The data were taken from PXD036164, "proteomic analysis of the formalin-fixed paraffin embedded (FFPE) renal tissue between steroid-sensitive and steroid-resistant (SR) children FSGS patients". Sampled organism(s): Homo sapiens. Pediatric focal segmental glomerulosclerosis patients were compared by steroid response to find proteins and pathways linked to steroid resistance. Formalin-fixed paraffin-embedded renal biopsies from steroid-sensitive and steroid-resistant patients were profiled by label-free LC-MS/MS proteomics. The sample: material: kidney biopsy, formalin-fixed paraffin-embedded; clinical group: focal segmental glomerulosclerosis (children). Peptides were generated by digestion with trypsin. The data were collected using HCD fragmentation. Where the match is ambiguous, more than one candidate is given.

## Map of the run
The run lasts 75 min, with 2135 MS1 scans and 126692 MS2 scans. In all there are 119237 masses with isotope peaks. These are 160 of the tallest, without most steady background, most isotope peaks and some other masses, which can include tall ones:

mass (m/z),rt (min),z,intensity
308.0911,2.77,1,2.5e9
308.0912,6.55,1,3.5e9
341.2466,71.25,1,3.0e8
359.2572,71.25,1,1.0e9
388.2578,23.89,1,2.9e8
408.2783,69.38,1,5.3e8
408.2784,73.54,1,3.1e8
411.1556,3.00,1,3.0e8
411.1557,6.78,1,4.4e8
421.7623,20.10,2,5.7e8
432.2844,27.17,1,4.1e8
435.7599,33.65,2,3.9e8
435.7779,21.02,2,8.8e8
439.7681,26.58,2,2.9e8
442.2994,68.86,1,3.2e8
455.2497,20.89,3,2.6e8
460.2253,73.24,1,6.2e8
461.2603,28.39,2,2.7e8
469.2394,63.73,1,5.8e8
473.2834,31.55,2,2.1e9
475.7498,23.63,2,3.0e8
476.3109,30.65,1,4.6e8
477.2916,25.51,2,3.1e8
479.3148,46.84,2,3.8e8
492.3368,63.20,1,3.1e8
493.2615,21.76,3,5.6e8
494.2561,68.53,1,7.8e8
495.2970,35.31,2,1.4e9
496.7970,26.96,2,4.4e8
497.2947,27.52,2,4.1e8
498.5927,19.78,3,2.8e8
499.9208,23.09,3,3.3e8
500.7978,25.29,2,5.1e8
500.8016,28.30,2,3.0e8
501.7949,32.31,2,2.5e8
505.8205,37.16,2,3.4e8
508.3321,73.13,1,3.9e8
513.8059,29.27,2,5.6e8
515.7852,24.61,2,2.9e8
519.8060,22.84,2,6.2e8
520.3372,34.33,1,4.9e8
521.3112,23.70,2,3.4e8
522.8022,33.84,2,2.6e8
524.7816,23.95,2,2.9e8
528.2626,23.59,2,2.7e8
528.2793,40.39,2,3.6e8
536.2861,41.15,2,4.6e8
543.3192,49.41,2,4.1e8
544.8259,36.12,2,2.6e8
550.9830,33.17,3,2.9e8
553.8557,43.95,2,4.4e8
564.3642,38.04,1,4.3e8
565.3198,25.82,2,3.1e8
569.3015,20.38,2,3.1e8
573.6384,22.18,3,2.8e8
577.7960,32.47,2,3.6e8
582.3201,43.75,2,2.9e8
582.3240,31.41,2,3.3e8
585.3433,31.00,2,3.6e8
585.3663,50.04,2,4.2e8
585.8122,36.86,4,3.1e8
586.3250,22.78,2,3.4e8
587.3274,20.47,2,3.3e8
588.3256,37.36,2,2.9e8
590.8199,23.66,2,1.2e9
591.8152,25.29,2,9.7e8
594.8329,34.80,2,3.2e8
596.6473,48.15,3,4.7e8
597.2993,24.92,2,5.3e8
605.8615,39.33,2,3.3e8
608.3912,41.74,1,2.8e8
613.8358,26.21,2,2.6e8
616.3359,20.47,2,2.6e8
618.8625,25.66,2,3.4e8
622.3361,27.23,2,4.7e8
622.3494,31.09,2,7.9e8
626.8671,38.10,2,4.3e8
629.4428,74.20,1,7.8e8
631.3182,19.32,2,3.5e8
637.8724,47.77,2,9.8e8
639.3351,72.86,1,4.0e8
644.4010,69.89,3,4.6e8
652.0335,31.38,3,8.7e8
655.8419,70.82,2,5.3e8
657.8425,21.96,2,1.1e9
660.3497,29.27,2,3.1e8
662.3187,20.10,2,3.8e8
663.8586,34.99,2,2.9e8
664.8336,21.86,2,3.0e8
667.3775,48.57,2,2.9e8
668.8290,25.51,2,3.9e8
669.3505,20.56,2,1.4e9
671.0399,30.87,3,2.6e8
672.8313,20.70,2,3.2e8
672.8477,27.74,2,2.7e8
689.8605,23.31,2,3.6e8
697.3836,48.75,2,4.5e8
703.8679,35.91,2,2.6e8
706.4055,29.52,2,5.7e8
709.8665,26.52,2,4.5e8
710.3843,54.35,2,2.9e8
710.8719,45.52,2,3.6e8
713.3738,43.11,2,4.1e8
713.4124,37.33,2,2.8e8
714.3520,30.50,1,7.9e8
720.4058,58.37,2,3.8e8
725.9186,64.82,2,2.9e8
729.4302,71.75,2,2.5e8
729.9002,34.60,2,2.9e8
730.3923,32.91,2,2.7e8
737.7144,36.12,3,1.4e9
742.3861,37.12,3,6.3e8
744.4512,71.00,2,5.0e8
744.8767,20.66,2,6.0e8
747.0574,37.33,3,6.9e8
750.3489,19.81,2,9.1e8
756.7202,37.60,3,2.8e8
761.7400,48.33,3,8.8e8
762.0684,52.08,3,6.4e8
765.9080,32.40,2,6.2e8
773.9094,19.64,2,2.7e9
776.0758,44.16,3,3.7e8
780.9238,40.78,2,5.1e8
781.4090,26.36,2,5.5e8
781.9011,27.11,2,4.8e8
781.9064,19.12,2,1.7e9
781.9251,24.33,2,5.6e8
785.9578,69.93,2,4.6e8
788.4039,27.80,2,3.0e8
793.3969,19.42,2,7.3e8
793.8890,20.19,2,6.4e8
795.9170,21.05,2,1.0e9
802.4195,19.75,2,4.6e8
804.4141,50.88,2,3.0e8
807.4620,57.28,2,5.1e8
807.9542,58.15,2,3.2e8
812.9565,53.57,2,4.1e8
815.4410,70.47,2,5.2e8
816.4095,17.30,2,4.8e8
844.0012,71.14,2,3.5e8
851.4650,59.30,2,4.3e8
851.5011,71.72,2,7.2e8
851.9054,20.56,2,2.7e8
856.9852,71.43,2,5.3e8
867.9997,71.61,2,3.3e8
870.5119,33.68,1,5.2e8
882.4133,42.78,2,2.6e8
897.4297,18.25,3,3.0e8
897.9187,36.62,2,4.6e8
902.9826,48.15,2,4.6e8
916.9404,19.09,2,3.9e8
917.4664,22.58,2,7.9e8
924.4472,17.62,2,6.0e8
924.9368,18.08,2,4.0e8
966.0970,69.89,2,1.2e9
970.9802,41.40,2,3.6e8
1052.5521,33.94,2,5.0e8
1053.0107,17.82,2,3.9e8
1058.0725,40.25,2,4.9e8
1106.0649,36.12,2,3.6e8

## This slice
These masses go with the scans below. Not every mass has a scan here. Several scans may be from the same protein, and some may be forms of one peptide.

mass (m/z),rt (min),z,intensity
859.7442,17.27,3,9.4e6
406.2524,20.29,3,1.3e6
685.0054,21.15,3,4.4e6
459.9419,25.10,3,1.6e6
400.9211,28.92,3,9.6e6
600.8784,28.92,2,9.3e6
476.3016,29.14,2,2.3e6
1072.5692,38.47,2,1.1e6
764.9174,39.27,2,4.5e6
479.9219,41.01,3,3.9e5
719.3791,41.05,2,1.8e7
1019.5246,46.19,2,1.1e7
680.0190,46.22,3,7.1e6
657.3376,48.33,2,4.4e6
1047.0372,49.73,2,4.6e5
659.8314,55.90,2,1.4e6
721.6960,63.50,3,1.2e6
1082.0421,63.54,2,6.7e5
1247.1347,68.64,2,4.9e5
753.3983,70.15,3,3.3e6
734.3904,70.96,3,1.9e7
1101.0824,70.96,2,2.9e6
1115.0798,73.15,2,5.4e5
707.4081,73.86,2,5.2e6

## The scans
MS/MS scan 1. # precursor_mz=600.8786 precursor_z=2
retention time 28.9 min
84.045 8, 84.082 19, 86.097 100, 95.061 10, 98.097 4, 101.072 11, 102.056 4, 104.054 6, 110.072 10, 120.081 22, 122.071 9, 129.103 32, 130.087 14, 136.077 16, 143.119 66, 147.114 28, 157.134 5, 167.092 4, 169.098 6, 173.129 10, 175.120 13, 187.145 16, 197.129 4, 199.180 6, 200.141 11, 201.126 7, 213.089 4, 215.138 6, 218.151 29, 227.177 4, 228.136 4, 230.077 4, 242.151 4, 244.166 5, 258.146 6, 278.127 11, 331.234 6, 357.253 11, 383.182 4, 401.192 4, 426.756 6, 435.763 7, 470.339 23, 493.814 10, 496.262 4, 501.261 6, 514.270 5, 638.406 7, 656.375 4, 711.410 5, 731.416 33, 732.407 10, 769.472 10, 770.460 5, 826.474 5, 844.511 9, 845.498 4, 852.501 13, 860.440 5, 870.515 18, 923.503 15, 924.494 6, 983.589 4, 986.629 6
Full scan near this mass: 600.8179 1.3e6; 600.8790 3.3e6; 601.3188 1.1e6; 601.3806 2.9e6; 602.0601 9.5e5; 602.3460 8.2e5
Ions assigned: 84.08: immonium K-17 | 86.10: immonium L/I | 104.05: immonium M | 129.10: y1-18 | 130.09: y1-17 | 147.11: y1 | 169.10: internal PA | 187.15: a2 | 197.13: b2-18 | 200.14: y2-18 | 201.13: y2-17 | 215.14: b2 | 218.15: y2 | 331.23: y3 | 357.25: b3 | 426.76: b8-18(2+) | 435.76: b8(2+) | 470.34: b4 | 493.81: y9(2+) | 514.27: internal PAMTI | 731.42: y7 | 769.47: b7 | 826.47: y8-18 | 844.51: y8 | 852.50: b8-18 | 870.52: b8 | 983.59: b9 | 986.63: y9
Candidates, best first: {"TLK(me)IPAMTIAK": 0.90}

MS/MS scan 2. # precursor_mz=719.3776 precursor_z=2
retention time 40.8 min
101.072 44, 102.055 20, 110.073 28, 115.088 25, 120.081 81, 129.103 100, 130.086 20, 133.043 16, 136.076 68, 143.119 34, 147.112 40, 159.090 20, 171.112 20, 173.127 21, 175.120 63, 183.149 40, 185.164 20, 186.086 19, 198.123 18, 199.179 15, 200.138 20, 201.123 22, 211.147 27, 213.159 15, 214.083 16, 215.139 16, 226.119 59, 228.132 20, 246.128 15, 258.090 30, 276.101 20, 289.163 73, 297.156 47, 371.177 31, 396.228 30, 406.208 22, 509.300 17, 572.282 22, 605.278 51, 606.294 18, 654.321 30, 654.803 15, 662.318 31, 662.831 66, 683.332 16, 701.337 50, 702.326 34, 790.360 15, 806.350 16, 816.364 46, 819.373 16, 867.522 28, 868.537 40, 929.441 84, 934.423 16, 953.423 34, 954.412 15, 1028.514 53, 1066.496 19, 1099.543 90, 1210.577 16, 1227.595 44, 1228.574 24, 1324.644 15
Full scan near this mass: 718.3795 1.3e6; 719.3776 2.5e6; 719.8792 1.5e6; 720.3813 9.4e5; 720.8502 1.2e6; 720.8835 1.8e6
Ions assigned: 101.07: immonium Q | 102.06: immonium E | 120.08: immonium F | 136.08: immonium Y | 175.12: y1 | 183.15: a2 | 211.15: b2 | 297.16: internal PQA | 396.23: internal PQAV | 509.30: b5 | 572.28: y4 | 654.32: y11-17(2+) | 662.83: y11(2+) | 701.34: y5 | 816.36: y6 | 929.44: y7 | 1028.51: y8 | 1099.54: y9 | 1210.58: y10-17 | 1227.60: y10 | 1324.64: y11
Candidates, best first: {"IPQAVIDEFYSR": 0.99}

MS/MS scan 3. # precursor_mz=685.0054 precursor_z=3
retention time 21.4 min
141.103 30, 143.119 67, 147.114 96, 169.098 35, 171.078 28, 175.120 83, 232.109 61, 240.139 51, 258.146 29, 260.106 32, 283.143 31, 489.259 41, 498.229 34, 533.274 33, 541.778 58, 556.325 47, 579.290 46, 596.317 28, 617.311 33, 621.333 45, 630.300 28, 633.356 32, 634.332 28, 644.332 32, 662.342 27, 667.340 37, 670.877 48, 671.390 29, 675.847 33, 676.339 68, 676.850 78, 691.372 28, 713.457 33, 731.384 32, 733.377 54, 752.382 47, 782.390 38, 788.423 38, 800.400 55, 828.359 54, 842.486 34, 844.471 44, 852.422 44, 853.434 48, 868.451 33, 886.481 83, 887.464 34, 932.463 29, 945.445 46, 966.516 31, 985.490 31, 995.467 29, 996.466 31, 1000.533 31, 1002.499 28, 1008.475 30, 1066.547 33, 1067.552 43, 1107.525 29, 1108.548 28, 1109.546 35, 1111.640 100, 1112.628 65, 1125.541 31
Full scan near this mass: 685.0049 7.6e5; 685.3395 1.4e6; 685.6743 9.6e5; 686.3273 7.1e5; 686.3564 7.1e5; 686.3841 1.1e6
Ions assigned: 147.11: y1 | 240.14: b2-18 | 258.15: b2 | 498.23: b9(2+) | 782.39: y7 | 945.45: y8 | 995.47: b9 | 996.47: b9 iso1 | 1108.55: b10 | 1109.55: b10 iso1
Candidates, best first: {"K(me)DHGDVSNQLYAC(cam)YAIGK": 0.40, "something else": 0.60}

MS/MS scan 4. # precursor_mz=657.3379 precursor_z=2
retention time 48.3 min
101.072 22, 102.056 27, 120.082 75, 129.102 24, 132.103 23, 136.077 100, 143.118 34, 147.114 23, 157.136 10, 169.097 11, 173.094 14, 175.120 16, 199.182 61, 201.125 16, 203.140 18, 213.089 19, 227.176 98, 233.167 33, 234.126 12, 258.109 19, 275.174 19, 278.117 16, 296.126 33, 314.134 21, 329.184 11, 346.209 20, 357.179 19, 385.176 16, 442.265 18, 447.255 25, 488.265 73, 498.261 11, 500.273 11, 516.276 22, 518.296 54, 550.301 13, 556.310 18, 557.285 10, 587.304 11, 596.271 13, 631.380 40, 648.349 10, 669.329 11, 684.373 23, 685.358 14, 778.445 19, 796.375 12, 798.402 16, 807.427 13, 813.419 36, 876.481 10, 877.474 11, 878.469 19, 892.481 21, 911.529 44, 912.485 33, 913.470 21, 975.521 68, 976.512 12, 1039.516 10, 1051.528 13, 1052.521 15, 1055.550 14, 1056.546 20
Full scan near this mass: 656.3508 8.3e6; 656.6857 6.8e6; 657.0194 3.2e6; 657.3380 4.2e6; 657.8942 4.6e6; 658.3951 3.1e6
Ions assigned: 101.07: immonium Q | 102.06: a1 | 132.10: y1 | 203.14: y2 | 258.11: b3 | 498.26: y5-18 | 516.28: y5 | 587.30: y6 | 596.27: b6-18 | 798.40: b8 | 1039.52: y10-17 | 1056.55: y10
Candidates, best first: {"EGALQDLAPDTAL": 0.90}

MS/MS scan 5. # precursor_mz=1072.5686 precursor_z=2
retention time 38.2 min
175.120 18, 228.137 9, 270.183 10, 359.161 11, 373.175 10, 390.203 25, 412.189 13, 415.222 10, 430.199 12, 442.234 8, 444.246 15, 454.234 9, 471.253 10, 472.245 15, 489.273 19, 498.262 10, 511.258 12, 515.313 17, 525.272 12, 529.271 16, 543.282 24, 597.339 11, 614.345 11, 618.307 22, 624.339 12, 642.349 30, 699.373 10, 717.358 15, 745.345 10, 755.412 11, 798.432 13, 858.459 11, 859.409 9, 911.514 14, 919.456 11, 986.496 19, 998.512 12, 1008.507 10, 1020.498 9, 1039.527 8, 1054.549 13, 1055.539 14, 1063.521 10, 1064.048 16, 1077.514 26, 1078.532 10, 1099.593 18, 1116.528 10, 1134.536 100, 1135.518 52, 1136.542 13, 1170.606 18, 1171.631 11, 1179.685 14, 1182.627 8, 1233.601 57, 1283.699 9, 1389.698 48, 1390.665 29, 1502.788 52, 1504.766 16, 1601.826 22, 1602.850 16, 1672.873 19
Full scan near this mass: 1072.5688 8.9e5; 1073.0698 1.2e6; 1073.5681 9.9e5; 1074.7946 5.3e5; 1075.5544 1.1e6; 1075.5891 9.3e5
Ions assigned: 228.14: internal GVA | 270.18: internal LK(fo) | 359.16: internal SDGV | 373.18: b4 | 390.20: y3 | 442.23: internal VEVN | 444.25: a5 | 454.23: b5-18 | 471.25: y4-18 | 472.25: b5 | 489.27: y4 | 525.27: b6-18 | 543.28: b6 | 618.31: y5 | 624.34: b7-18 | 642.35: b7 | 699.37: y6-18 | 755.41: b16-17(2+) | 911.51: b9 | 919.46: y8 | 1020.50: y9 | 1064.05: precursor-17(2+) | 1077.51: y10 | 1116.53: y11-18 | 1134.54: y11 | 1233.60: y12 | 1389.70: y13 | 1502.79: y14 | 1601.83: y15 | 1672.87: y16
Candidates, best first: {"LSDGVAVLK(fo)VGGTSDVEVNEK": 0.90}

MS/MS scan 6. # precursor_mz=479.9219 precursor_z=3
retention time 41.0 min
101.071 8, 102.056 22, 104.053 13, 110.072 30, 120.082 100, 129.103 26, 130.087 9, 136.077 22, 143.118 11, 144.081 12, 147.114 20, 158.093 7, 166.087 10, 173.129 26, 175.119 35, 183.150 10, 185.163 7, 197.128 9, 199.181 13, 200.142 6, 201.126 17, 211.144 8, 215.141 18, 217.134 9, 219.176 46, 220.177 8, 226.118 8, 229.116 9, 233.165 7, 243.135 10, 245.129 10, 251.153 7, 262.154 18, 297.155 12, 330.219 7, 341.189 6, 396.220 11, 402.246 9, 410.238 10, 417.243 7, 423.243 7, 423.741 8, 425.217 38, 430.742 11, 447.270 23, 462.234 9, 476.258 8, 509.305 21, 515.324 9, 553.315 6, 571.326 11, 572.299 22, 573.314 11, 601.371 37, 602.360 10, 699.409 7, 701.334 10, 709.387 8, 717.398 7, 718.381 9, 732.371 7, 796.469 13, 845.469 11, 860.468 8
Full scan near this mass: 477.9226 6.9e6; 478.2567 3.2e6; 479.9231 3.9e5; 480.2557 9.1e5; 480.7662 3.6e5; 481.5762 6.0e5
Same neutral mass as scan 2, at another charge and at about the same time. Shared peaks include scan 2's b2, b5, y1 and y5.
Ions assigned: 101.07: immonium Q | 102.06: immonium E | 120.08: immonium F | 136.08: immonium Y | 158.09: y1-17 | 175.12: y1 | 183.15: a2 | 211.14: b2 | 245.13: y2-17 | 262.15: y2 | 297.16: internal PQA | 410.24: b4 | 425.22: y3 | 509.31: b5 | 701.33: y5
Candidates, best first: {"IPQAVIDEFYSR": 0.99}

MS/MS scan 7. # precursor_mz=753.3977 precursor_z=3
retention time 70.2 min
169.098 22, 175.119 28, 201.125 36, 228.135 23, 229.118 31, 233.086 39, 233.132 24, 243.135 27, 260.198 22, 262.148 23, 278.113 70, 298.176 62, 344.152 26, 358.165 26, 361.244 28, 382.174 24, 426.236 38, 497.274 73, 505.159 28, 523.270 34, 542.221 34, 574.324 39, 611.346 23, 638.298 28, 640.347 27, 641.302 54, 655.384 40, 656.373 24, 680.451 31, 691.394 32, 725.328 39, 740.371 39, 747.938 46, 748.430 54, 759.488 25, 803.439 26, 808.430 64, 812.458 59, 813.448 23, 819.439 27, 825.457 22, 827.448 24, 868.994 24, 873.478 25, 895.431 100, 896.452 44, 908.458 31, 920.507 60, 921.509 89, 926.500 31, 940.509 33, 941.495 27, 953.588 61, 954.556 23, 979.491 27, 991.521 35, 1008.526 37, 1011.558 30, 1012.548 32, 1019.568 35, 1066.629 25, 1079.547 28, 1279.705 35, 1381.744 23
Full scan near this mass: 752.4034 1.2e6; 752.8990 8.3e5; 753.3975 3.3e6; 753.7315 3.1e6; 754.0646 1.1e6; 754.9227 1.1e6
Ions assigned: 260.20: y2 | 278.11: b2 | 361.24: y3 | 505.16: b4-17 | 691.39: y12(2+) | 747.94: y13(2+) | 759.49: y7 | 803.44: y14-18(2+) | 812.46: y14(2+) | 868.99: y15(2+) | 926.50: y16(2+) | 953.59: y8 | 1381.74: y12
Candidates, best first: {"YNEDLELEDAIH(cam)TAILTLK": 0.90}

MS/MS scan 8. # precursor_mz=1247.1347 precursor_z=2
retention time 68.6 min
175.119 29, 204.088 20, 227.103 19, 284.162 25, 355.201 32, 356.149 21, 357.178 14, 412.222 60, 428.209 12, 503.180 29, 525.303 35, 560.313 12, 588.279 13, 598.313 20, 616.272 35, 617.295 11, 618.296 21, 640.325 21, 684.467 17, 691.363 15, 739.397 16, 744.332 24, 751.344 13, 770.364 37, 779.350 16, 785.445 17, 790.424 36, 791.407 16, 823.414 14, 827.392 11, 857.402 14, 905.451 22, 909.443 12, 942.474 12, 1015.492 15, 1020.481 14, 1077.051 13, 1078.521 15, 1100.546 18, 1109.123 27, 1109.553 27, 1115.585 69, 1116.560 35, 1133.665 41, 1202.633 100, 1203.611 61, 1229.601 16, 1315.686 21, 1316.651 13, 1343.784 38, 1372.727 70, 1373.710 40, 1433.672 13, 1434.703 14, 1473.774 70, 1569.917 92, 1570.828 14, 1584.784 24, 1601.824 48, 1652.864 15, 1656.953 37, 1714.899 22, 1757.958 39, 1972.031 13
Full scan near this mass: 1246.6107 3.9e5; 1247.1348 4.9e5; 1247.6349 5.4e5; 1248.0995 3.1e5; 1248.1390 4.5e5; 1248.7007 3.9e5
Ions assigned: 175.12: y1 | 503.18: internal PEEM(ox) | 560.31: y5 | 691.36: y6 | 790.42: y7 | 905.45: y8 | 1020.48: b8 | 1100.55: y20-17(2+) | 1115.59: y10 | 1202.63: y11 | 1315.69: y12 | 1372.73: y13 | 1473.77: y14 | 1584.78: y15-17 | 1601.82: y15 | 1714.90: y16
Candidates, best first: {"IYPEEM(ox)IQTGISPIDVMNSIAR": 0.99}

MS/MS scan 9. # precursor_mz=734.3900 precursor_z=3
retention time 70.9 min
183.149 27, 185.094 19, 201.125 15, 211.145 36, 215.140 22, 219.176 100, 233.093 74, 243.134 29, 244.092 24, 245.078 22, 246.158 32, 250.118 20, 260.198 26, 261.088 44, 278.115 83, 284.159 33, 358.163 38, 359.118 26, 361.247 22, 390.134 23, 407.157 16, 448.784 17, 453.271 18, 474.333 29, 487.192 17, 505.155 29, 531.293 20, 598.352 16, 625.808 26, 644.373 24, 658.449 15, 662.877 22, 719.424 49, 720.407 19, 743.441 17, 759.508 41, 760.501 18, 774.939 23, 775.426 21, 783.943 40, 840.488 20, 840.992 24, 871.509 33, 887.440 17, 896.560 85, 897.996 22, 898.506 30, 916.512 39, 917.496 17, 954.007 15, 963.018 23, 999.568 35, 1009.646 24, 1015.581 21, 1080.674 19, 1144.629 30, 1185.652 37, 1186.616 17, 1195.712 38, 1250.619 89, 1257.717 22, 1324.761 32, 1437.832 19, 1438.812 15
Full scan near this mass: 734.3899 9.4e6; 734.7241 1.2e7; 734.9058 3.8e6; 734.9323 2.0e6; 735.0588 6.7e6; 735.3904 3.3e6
Compared with scan 7, the neutral mass is about 57.02 Da lighter. The peaks in common include scan 7's b2, y2 and y3. Moved by the same mass, divided by the ion's charge: scan 7's y8 to 896.56, y12(2+) to 662.88, y13(2+) to 719.42, y14(2+) to 783.94, y15(2+) to 840.49.
Ions assigned: 215.14: internal LT | 243.13: internal LE | 244.09: internal NE | 245.08: internal ED | 250.12: a2 | 260.20: y2 | 261.09: b2-17 | 278.12: b2 | 358.16: internal EDL | 361.25: y3 | 390.13: b3-17 | 407.16: b3 | 448.78: y8(2+) | 474.33: y4 | 505.16: b4-17 | 598.35: y11(2+) | 658.45: y6 | 662.88: y12(2+) | 719.42: y13(2+) | 759.51: y7 | 774.94: y14-18(2+) | 775.43: y14-17(2+) | 783.94: y14(2+) | 840.49: y15(2+) | 840.99: y15(2+) iso1 | 896.56: y8 | 898.00: y16(2+) | 954.01: y17-17(2+) | 1009.65: y9 | 1080.67: y10 | 1195.71: y11 | 1324.76: y12 | 1437.83: y13
Candidates, best first: {"YNEDLELEDAIHTAILTLK": 0.99}

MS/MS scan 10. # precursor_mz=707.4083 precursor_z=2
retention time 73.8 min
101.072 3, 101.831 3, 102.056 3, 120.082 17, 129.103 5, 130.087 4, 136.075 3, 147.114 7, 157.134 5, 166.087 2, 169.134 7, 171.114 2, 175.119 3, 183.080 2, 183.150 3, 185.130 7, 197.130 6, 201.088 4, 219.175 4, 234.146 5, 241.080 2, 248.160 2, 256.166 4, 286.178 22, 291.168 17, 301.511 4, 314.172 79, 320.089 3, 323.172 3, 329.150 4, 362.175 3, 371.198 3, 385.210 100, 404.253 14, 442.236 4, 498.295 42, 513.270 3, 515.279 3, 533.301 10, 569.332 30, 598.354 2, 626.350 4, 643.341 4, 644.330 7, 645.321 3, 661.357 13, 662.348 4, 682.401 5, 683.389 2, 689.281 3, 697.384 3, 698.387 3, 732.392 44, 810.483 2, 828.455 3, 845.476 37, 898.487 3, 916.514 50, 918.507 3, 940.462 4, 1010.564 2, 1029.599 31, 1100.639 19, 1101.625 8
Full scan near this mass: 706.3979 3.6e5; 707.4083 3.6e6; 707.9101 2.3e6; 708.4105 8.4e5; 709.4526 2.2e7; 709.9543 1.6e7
Ions assigned: 101.07: immonium Q | 102.06: a1 | 129.10: y1-18 | 130.09: y1-17 | 147.11: y1 | 157.13: internal AL-28 | 171.11: internal LG | 183.08: b2-18 | 185.13: internal AL | 201.09: b2 | 234.15: y2 | 256.17: internal ALA | 286.18: a3 | 291.17: y3 | 314.17: b3 | 329.15: internal AQE | 385.21: b4 | 404.25: y4 | 498.30: b5 | 533.30: y5 | 569.33: b6 | 598.35: y12-18(2+) | 643.34: y6-18 | 644.33: y6-17 | 661.36: y6 | 732.39: y7 | 828.46: y8-17 | 845.48: y8 | 916.51: y9 | 1010.56: b10 | 1029.60: y10 | 1100.64: y11
Candidates, best first: {"(fo)-TALALAIAQELGSK": 0.90}

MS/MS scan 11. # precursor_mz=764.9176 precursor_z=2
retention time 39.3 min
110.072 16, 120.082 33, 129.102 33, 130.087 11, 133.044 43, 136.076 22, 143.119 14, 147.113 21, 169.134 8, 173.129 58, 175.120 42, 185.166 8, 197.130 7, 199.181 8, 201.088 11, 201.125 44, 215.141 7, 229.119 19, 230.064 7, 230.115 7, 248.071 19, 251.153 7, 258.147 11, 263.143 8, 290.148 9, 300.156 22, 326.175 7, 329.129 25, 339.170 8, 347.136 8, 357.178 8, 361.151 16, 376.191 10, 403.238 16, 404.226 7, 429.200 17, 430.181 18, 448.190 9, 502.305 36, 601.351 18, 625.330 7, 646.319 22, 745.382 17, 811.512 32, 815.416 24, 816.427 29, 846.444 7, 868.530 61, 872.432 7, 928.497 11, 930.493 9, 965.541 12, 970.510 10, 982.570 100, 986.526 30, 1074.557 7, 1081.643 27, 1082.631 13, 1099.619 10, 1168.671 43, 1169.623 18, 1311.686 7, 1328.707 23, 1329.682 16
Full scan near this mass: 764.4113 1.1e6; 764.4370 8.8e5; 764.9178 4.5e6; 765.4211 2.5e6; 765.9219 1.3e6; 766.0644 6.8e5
Ions assigned: 133.04: immonium C(cam) | 173.13: a2 | 175.12: y1 | 201.13: b2 | 229.12: internal LD | 248.07: internal C(cam)S | 290.15: y2 | 361.15: b3 | 403.24: y3 | 430.18: b4-18 | 448.19: b4 | 502.31: y4 | 811.51: y7 | 868.53: y8 | 965.54: y9-17 | 982.57: y9 | 1081.64: y10 | 1168.67: y11 | 1311.69: y12-17 | 1328.71: y12
Candidates, best first: {"TVC(cam)SVNGPLVVLDR": 0.99}

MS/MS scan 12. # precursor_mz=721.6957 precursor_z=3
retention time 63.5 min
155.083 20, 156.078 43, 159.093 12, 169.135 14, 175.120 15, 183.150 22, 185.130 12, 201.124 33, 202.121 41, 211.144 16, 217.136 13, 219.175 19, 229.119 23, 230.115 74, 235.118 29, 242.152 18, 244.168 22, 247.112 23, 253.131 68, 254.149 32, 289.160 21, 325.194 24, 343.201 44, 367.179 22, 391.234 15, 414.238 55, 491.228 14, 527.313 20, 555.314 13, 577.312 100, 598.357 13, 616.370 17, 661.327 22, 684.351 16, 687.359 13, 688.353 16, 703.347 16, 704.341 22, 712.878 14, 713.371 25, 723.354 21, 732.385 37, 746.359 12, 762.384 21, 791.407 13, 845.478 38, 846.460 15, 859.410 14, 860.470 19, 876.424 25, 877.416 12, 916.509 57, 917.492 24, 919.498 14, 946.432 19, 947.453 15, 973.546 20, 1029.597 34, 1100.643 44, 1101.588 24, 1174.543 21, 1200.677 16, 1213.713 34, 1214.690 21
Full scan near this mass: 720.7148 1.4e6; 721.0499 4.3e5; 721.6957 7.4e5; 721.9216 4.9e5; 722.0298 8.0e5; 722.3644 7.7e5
Ions assigned: 155.08: b2 | 156.08: y1 | 253.13: y2 | 254.15: b3 | 289.16: y5(2+) | 367.18: y3 | 577.31: y5 | 684.35: b7 | 688.35: y6-17 | 762.38: y7 | 859.41: y8-17 | 876.42: y8 | 946.43: b9 | 1174.54: b11
Candidates, best first: {"GPVVMAEDFLDINGQPINPH": 0.99}

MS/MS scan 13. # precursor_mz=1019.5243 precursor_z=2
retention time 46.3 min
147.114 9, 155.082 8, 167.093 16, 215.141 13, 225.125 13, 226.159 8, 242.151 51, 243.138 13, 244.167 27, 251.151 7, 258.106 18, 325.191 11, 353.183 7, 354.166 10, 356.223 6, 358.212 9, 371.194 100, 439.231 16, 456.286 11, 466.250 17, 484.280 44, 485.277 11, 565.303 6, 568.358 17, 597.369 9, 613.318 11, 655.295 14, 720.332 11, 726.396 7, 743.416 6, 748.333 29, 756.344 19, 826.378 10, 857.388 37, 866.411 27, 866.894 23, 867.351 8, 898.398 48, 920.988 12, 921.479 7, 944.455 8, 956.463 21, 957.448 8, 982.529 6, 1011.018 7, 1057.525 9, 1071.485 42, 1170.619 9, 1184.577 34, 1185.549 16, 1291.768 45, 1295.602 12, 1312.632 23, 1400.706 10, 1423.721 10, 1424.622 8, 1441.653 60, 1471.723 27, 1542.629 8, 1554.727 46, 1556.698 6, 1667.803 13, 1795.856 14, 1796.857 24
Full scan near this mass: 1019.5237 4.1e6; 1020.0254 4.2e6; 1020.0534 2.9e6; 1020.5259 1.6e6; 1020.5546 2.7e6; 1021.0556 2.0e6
Ions assigned: 147.11: y1 | 225.13: b2-17 | 242.15: b2 | 353.18: b3-18 | 354.17: b3-17 | 371.19: b3 | 456.29: a4 | 484.28: b4 | 597.37: b5 | 655.30: y5 | 726.40: b6 | 756.34: y6 | 857.39: y7 | 956.46: y8 | 1011.02: precursor-17(2+) | 1071.49: y9 | 1184.58: y10 | 1295.60: y11-17 | 1312.63: y11 | 1424.62: y12-17 | 1441.65: y12 | 1796.86: y15
Candidates, best first: {"IQEIIEQLDVTTSEYEK": 0.99}

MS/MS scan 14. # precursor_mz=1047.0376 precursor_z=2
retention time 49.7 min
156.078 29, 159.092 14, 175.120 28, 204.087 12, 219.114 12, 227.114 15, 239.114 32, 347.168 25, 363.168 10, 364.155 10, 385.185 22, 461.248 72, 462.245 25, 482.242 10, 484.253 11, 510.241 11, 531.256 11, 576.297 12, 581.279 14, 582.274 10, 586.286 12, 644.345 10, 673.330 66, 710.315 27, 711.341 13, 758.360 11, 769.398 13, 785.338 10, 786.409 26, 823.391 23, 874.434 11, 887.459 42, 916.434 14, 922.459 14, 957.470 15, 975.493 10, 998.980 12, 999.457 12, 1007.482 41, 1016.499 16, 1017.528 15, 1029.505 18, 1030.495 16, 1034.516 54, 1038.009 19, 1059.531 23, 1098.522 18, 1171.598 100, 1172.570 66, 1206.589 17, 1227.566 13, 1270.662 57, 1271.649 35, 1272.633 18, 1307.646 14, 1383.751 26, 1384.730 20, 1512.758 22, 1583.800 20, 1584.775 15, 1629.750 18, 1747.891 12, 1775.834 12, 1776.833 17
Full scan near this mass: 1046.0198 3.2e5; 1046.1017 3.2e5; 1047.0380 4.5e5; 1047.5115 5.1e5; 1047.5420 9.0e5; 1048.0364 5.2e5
Ions assigned: 175.12: y1 | 219.11: b2 | 347.17: b3 | 363.17: internal AQY | 461.25: y4 | 482.24: a4 | 510.24: b4 | 581.28: b5 | 586.29: y10(2+) | 673.33: y6 | 710.32: b6 | 769.40: y7-17 | 786.41: y7 | 823.39: b7 | 887.46: y8 | 922.46: b8 | 1016.50: y9-18 | 1034.52: y9 | 1038.01: precursor-18(2+) | 1059.53: b9 | 1171.60: y10 | 1206.59: b10 | 1270.66: y11 | 1307.65: b11 | 1383.75: y12 | 1512.76: y13 | 1583.80: y14
Candidates, best first: {"FAQYAEIVHFTLPDGTQR": 0.99}

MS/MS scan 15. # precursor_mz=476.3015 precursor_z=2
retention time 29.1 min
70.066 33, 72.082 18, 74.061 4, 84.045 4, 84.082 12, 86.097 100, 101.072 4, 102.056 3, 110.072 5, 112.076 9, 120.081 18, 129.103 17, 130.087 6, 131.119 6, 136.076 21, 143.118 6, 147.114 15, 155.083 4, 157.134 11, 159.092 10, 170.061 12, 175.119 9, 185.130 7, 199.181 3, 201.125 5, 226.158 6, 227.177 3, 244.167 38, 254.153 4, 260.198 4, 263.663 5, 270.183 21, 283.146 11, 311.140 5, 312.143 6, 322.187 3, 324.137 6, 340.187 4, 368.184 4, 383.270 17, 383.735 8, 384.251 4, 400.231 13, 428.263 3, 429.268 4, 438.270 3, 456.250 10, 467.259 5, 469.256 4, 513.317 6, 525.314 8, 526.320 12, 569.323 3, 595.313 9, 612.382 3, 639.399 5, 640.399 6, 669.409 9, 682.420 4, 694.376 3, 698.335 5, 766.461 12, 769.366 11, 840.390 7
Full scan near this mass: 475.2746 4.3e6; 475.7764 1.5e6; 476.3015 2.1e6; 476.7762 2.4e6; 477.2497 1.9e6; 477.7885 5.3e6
Ions assigned: 70.07: immonium P | 84.08: immonium K-17 | 86.10: immonium L/I | 129.10: y1-18 | 130.09: y1-17 | 147.11: y1 | 226.16: y2-18 | 244.17: y2 | 270.18: b2 | 383.27: b3 | 456.25: y4 | 569.32: y5 | 682.42: y6
Candidates, best first: {"(fo)-LKLIPDPK": 0.50, "LK(fo)LIPDPK": 0.35}
Too few site-determining ions to place the modification firmly.

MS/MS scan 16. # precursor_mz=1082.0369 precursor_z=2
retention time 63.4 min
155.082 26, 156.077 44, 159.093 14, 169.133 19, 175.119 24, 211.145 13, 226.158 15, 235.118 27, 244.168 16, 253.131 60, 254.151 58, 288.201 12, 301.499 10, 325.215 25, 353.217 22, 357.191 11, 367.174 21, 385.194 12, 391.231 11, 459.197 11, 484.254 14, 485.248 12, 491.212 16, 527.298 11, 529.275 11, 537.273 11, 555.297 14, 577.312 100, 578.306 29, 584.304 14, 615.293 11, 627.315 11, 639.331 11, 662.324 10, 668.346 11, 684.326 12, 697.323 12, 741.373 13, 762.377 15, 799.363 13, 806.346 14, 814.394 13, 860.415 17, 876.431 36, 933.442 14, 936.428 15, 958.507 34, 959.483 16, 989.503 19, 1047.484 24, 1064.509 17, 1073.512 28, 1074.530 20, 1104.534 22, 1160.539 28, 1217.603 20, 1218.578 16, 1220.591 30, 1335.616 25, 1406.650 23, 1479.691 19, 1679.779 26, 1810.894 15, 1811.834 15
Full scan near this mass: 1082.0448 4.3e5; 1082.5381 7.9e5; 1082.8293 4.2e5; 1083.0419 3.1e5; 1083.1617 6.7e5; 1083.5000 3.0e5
The same neutral mass as scan 12, at another charge and at about the same time. Shared peaks include scan 12's b2, b3, y1, y2, y3, y5, y7 and y8.
Ions assigned: 155.08: b2 | 156.08: y1 | 211.15: internal PI | 226.16: a3 | 235.12: y2-18 | 253.13: y2 | 254.15: b3 | 353.22: b4 | 367.17: y3 | 484.25: b5 | 491.21: internal DFLD | 527.30: a6 | 555.30: b6 | 577.31: y5 | 627.32: internal PVVMAE | 684.33: b7 | 762.38: y7 | 799.36: b8 | 876.43: y8 | 989.50: y9 | 1073.51: precursor-17(2+) | 1104.53: y10 | 1679.78: y15
Candidates, best first: {"GPVVMAEDFLDINGQPINPH": 0.99}

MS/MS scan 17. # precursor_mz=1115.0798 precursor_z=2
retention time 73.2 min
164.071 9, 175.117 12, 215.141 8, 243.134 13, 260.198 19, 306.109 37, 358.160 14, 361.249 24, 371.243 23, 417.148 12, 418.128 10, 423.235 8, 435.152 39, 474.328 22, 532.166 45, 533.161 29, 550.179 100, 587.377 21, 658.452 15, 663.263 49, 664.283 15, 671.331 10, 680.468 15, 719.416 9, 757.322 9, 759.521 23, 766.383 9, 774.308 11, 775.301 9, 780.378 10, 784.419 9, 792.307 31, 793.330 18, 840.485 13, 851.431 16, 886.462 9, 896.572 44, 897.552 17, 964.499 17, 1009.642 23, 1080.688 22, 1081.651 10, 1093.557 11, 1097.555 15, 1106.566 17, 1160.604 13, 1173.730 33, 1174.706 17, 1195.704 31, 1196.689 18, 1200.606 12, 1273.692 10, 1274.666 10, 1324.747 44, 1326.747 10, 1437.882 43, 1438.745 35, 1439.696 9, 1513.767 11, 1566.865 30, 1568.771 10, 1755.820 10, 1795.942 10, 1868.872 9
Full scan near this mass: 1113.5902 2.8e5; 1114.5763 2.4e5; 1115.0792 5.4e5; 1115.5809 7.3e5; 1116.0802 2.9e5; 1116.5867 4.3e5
Compared with scan 9, this peptide measures about 28.00 Da heavier. Recurring here: scan 9's y6, y8, y9, y10, y11, y12, y13(2+) and y15(2+). Shifted by that mass: scan 9's b2 to 306.11, b3 to 435.15.
Ions assigned: 164.07: a1 | 215.14: internal LT | 243.13: internal LE | 260.20: y2 | 306.11: b2 | 358.16: internal EDL | 361.25: y3 | 417.15: b3-18 | 418.13: b3-17 | 423.24: internal AIHT | 435.15: b3 | 474.33: y4 | 532.17: b4-18 | 533.16: b4-17 | 550.18: b4 | 658.45: y6 | 663.26: b5 | 719.42: y13(2+) | 774.31: b6-18 | 792.31: b6 | 840.49: y15(2+) | 896.57: y8 | 1009.64: y9 | 1080.69: y10 | 1106.57: precursor-17(2+) | 1195.70: y11 | 1324.75: y12 | 1566.87: y14 | 1755.82: b15 | 1868.87: b16
Candidates, best first: {"(fo)-YNEDLELEDAIHTAILTLK": 0.85, "something else": 0.15}

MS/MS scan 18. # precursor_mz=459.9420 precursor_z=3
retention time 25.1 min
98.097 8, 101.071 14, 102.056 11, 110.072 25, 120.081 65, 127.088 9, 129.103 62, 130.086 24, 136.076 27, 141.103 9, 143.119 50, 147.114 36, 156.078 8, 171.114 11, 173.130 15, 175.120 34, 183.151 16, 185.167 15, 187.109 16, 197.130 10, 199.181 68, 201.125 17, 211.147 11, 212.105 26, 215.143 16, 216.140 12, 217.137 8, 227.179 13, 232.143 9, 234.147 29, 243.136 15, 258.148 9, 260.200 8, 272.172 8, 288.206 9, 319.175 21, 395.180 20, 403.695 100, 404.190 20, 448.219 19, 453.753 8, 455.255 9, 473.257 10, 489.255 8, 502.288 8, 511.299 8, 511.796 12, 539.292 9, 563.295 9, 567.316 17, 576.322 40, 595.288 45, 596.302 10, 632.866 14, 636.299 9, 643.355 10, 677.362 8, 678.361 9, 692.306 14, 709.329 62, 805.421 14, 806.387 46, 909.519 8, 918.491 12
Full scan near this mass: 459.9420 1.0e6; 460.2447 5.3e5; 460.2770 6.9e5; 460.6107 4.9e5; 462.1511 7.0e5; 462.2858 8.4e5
Ions assigned: 102.06: immonium E | 129.10: y1-18 | 130.09: y1-17 | 136.08: immonium Y | 147.11: y1 | 199.18: a2 | 227.18: b2 | 234.15: y2 | 258.15: internal GIS | 455.26: y8(2+) | 511.80: y9(2+) | 567.32: y10-18(2+) | 576.32: y10(2+) | 632.87: y11(2+) | 909.52: y8
Candidates, best first: {"LIELYK(me)EAGISK": 0.60, "LIELYKE(me)AGISK": 0.25, "something else": 0.15}
Too few site-determining ions to place the modification firmly.

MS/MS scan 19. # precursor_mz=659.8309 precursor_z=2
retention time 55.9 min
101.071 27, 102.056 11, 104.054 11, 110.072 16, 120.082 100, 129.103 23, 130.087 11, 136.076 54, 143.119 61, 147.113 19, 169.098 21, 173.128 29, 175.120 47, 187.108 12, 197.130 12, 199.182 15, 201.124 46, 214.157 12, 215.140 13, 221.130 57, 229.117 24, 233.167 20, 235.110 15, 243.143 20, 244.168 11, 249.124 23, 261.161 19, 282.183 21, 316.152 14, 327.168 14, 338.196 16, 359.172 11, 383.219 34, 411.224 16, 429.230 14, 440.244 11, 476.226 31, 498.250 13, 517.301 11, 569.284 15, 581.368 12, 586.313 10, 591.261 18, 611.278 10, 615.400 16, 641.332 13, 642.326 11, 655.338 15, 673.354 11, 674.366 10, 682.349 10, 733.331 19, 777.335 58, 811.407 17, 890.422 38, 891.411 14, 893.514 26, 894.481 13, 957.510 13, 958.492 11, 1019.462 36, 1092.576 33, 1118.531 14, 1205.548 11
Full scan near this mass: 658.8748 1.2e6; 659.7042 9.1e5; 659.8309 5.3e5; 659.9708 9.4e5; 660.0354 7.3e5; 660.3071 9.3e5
Ions assigned: 102.06: immonium E | 173.13: a2 | 175.12: y1 | 201.12: b2 | 282.18: b3-18 | 316.15: internal SVE | 411.22: b4-18 | 429.23: b4 | 476.23: y3 | 591.26: y4 | 777.34: y5 | 890.42: y6 | 1019.46: y7 | 1118.53: y8
Candidates, best first: {"LSVEIWDWDR": 0.99}

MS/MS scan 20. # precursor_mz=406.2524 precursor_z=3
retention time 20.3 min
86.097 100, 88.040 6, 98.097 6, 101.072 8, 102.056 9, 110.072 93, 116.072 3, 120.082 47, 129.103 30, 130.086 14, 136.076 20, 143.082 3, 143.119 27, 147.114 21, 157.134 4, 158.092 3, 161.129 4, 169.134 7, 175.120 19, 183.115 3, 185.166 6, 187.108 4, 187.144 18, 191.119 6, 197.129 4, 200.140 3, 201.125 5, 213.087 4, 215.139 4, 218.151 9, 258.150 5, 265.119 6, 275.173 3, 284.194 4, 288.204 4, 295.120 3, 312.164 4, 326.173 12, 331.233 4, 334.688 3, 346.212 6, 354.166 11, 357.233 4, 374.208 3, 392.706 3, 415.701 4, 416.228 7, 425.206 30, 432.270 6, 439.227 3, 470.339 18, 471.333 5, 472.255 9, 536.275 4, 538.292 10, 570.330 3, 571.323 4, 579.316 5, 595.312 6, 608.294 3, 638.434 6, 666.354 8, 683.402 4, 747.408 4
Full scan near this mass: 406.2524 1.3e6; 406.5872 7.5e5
Against scan 1, the neutral mass is about 15.99 Da heavier. The peaks in common include scan 1's b2, b4, y1, y2 and y3. Moved by the same mass: that scan's y7 to 747.41.
Ions assigned: 86.10: immonium L/I | 129.10: y1-18 | 130.09: y1-17 | 147.11: y1 | 187.14: a2 | 197.13: b2-18 | 200.14: y2-18 | 201.13: y2-17 | 215.14: b2 | 218.15: y2 | 284.19: b5(2+) | 331.23: y3 | 374.21: y7(2+) | 470.34: b4 | 579.32: y5 | 638.43: b6 | 747.41: y7
Candidates, best first: {"TLK(me)IPAM(ox)TIAK": 0.85, "something else": 0.15}

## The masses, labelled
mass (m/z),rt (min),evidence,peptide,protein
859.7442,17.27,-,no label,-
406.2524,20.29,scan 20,TLK(me)IPAM(ox)TIAK,HSPD1
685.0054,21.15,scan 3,K(me)DHGDVSNQLYAC(cam)YAIGK (only a guess),"ATP6V1B1, if the peptide is right"
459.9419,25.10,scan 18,LIELYK(me)EAGISK (site uncertain),TALDO1
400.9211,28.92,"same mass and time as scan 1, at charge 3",TLK(me)IPAMTIAK,HSPD1
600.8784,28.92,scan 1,TLK(me)IPAMTIAK,HSPD1
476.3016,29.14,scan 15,(fo)-LKLIPDPK (site uncertain),PRKCA (or a close relative)
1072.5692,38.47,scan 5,LSDGVAVLK(fo)VGGTSDVEVNEK,HSPD1
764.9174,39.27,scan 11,TVC(cam)SVNGPLVVLDR,ATP6V1B1
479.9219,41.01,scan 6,IPQAVIDEFYSR,ATP6V1B1
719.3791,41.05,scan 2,IPQAVIDEFYSR,ATP6V1B1
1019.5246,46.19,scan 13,IQEIIEQLDVTTSEYEK,HSPD1
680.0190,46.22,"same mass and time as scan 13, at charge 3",IQEIIEQLDVTTSEYEK,HSPD1
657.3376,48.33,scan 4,EGALQDLAPDTAL,ATP6V1B1
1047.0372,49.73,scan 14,FAQYAEIVHFTLPDGTQR,ATP6V1B1
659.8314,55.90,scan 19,LSVEIWDWDR,PRKCA
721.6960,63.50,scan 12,GPVVMAEDFLDINGQPINPH,ATP6V1B1
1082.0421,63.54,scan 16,GPVVMAEDFLDINGQPINPH,ATP6V1B1
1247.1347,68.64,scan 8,IYPEEM(ox)IQTGISPIDVMNSIAR,ATP6V1B1
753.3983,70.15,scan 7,YNEDLELEDAIH(cam)TAILTLK,PSMA2
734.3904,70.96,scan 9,YNEDLELEDAIHTAILTLK,PSMA2
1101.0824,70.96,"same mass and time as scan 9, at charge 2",YNEDLELEDAIHTAILTLK,PSMA2
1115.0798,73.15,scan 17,(fo)-YNEDLELEDAIHTAILTLK,PSMA2
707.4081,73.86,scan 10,(fo)-TALALAIAQELGSK,RUVBL1

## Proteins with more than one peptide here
- Scans 1, 5, 13 and 20: 3 peptides of 60 kDa heat shock protein, mitochondrial (HSPD1, P10809). These scans cover residues 371-387, 397-417 and 471-481 of its 573 residues.
- Scans 2, 4, 6, 8, 11, 12, 14 and 16: 6 peptides of V-type proton ATPase subunit B, kidney isoform (ATP6V1B1, P15313). These scans cover residues 43-56, 59-76, 136-155, 158-179 and 489-513 of its 513 residues. Scan 3 may belong here too.
- Scans 15 and 19: 2 peptides of Protein kinase C alpha type (PRKCA, P17252). These scans cover residues 198-205 and 240-249 of its 672 residues. 1 of the peptides could also come from a close relative.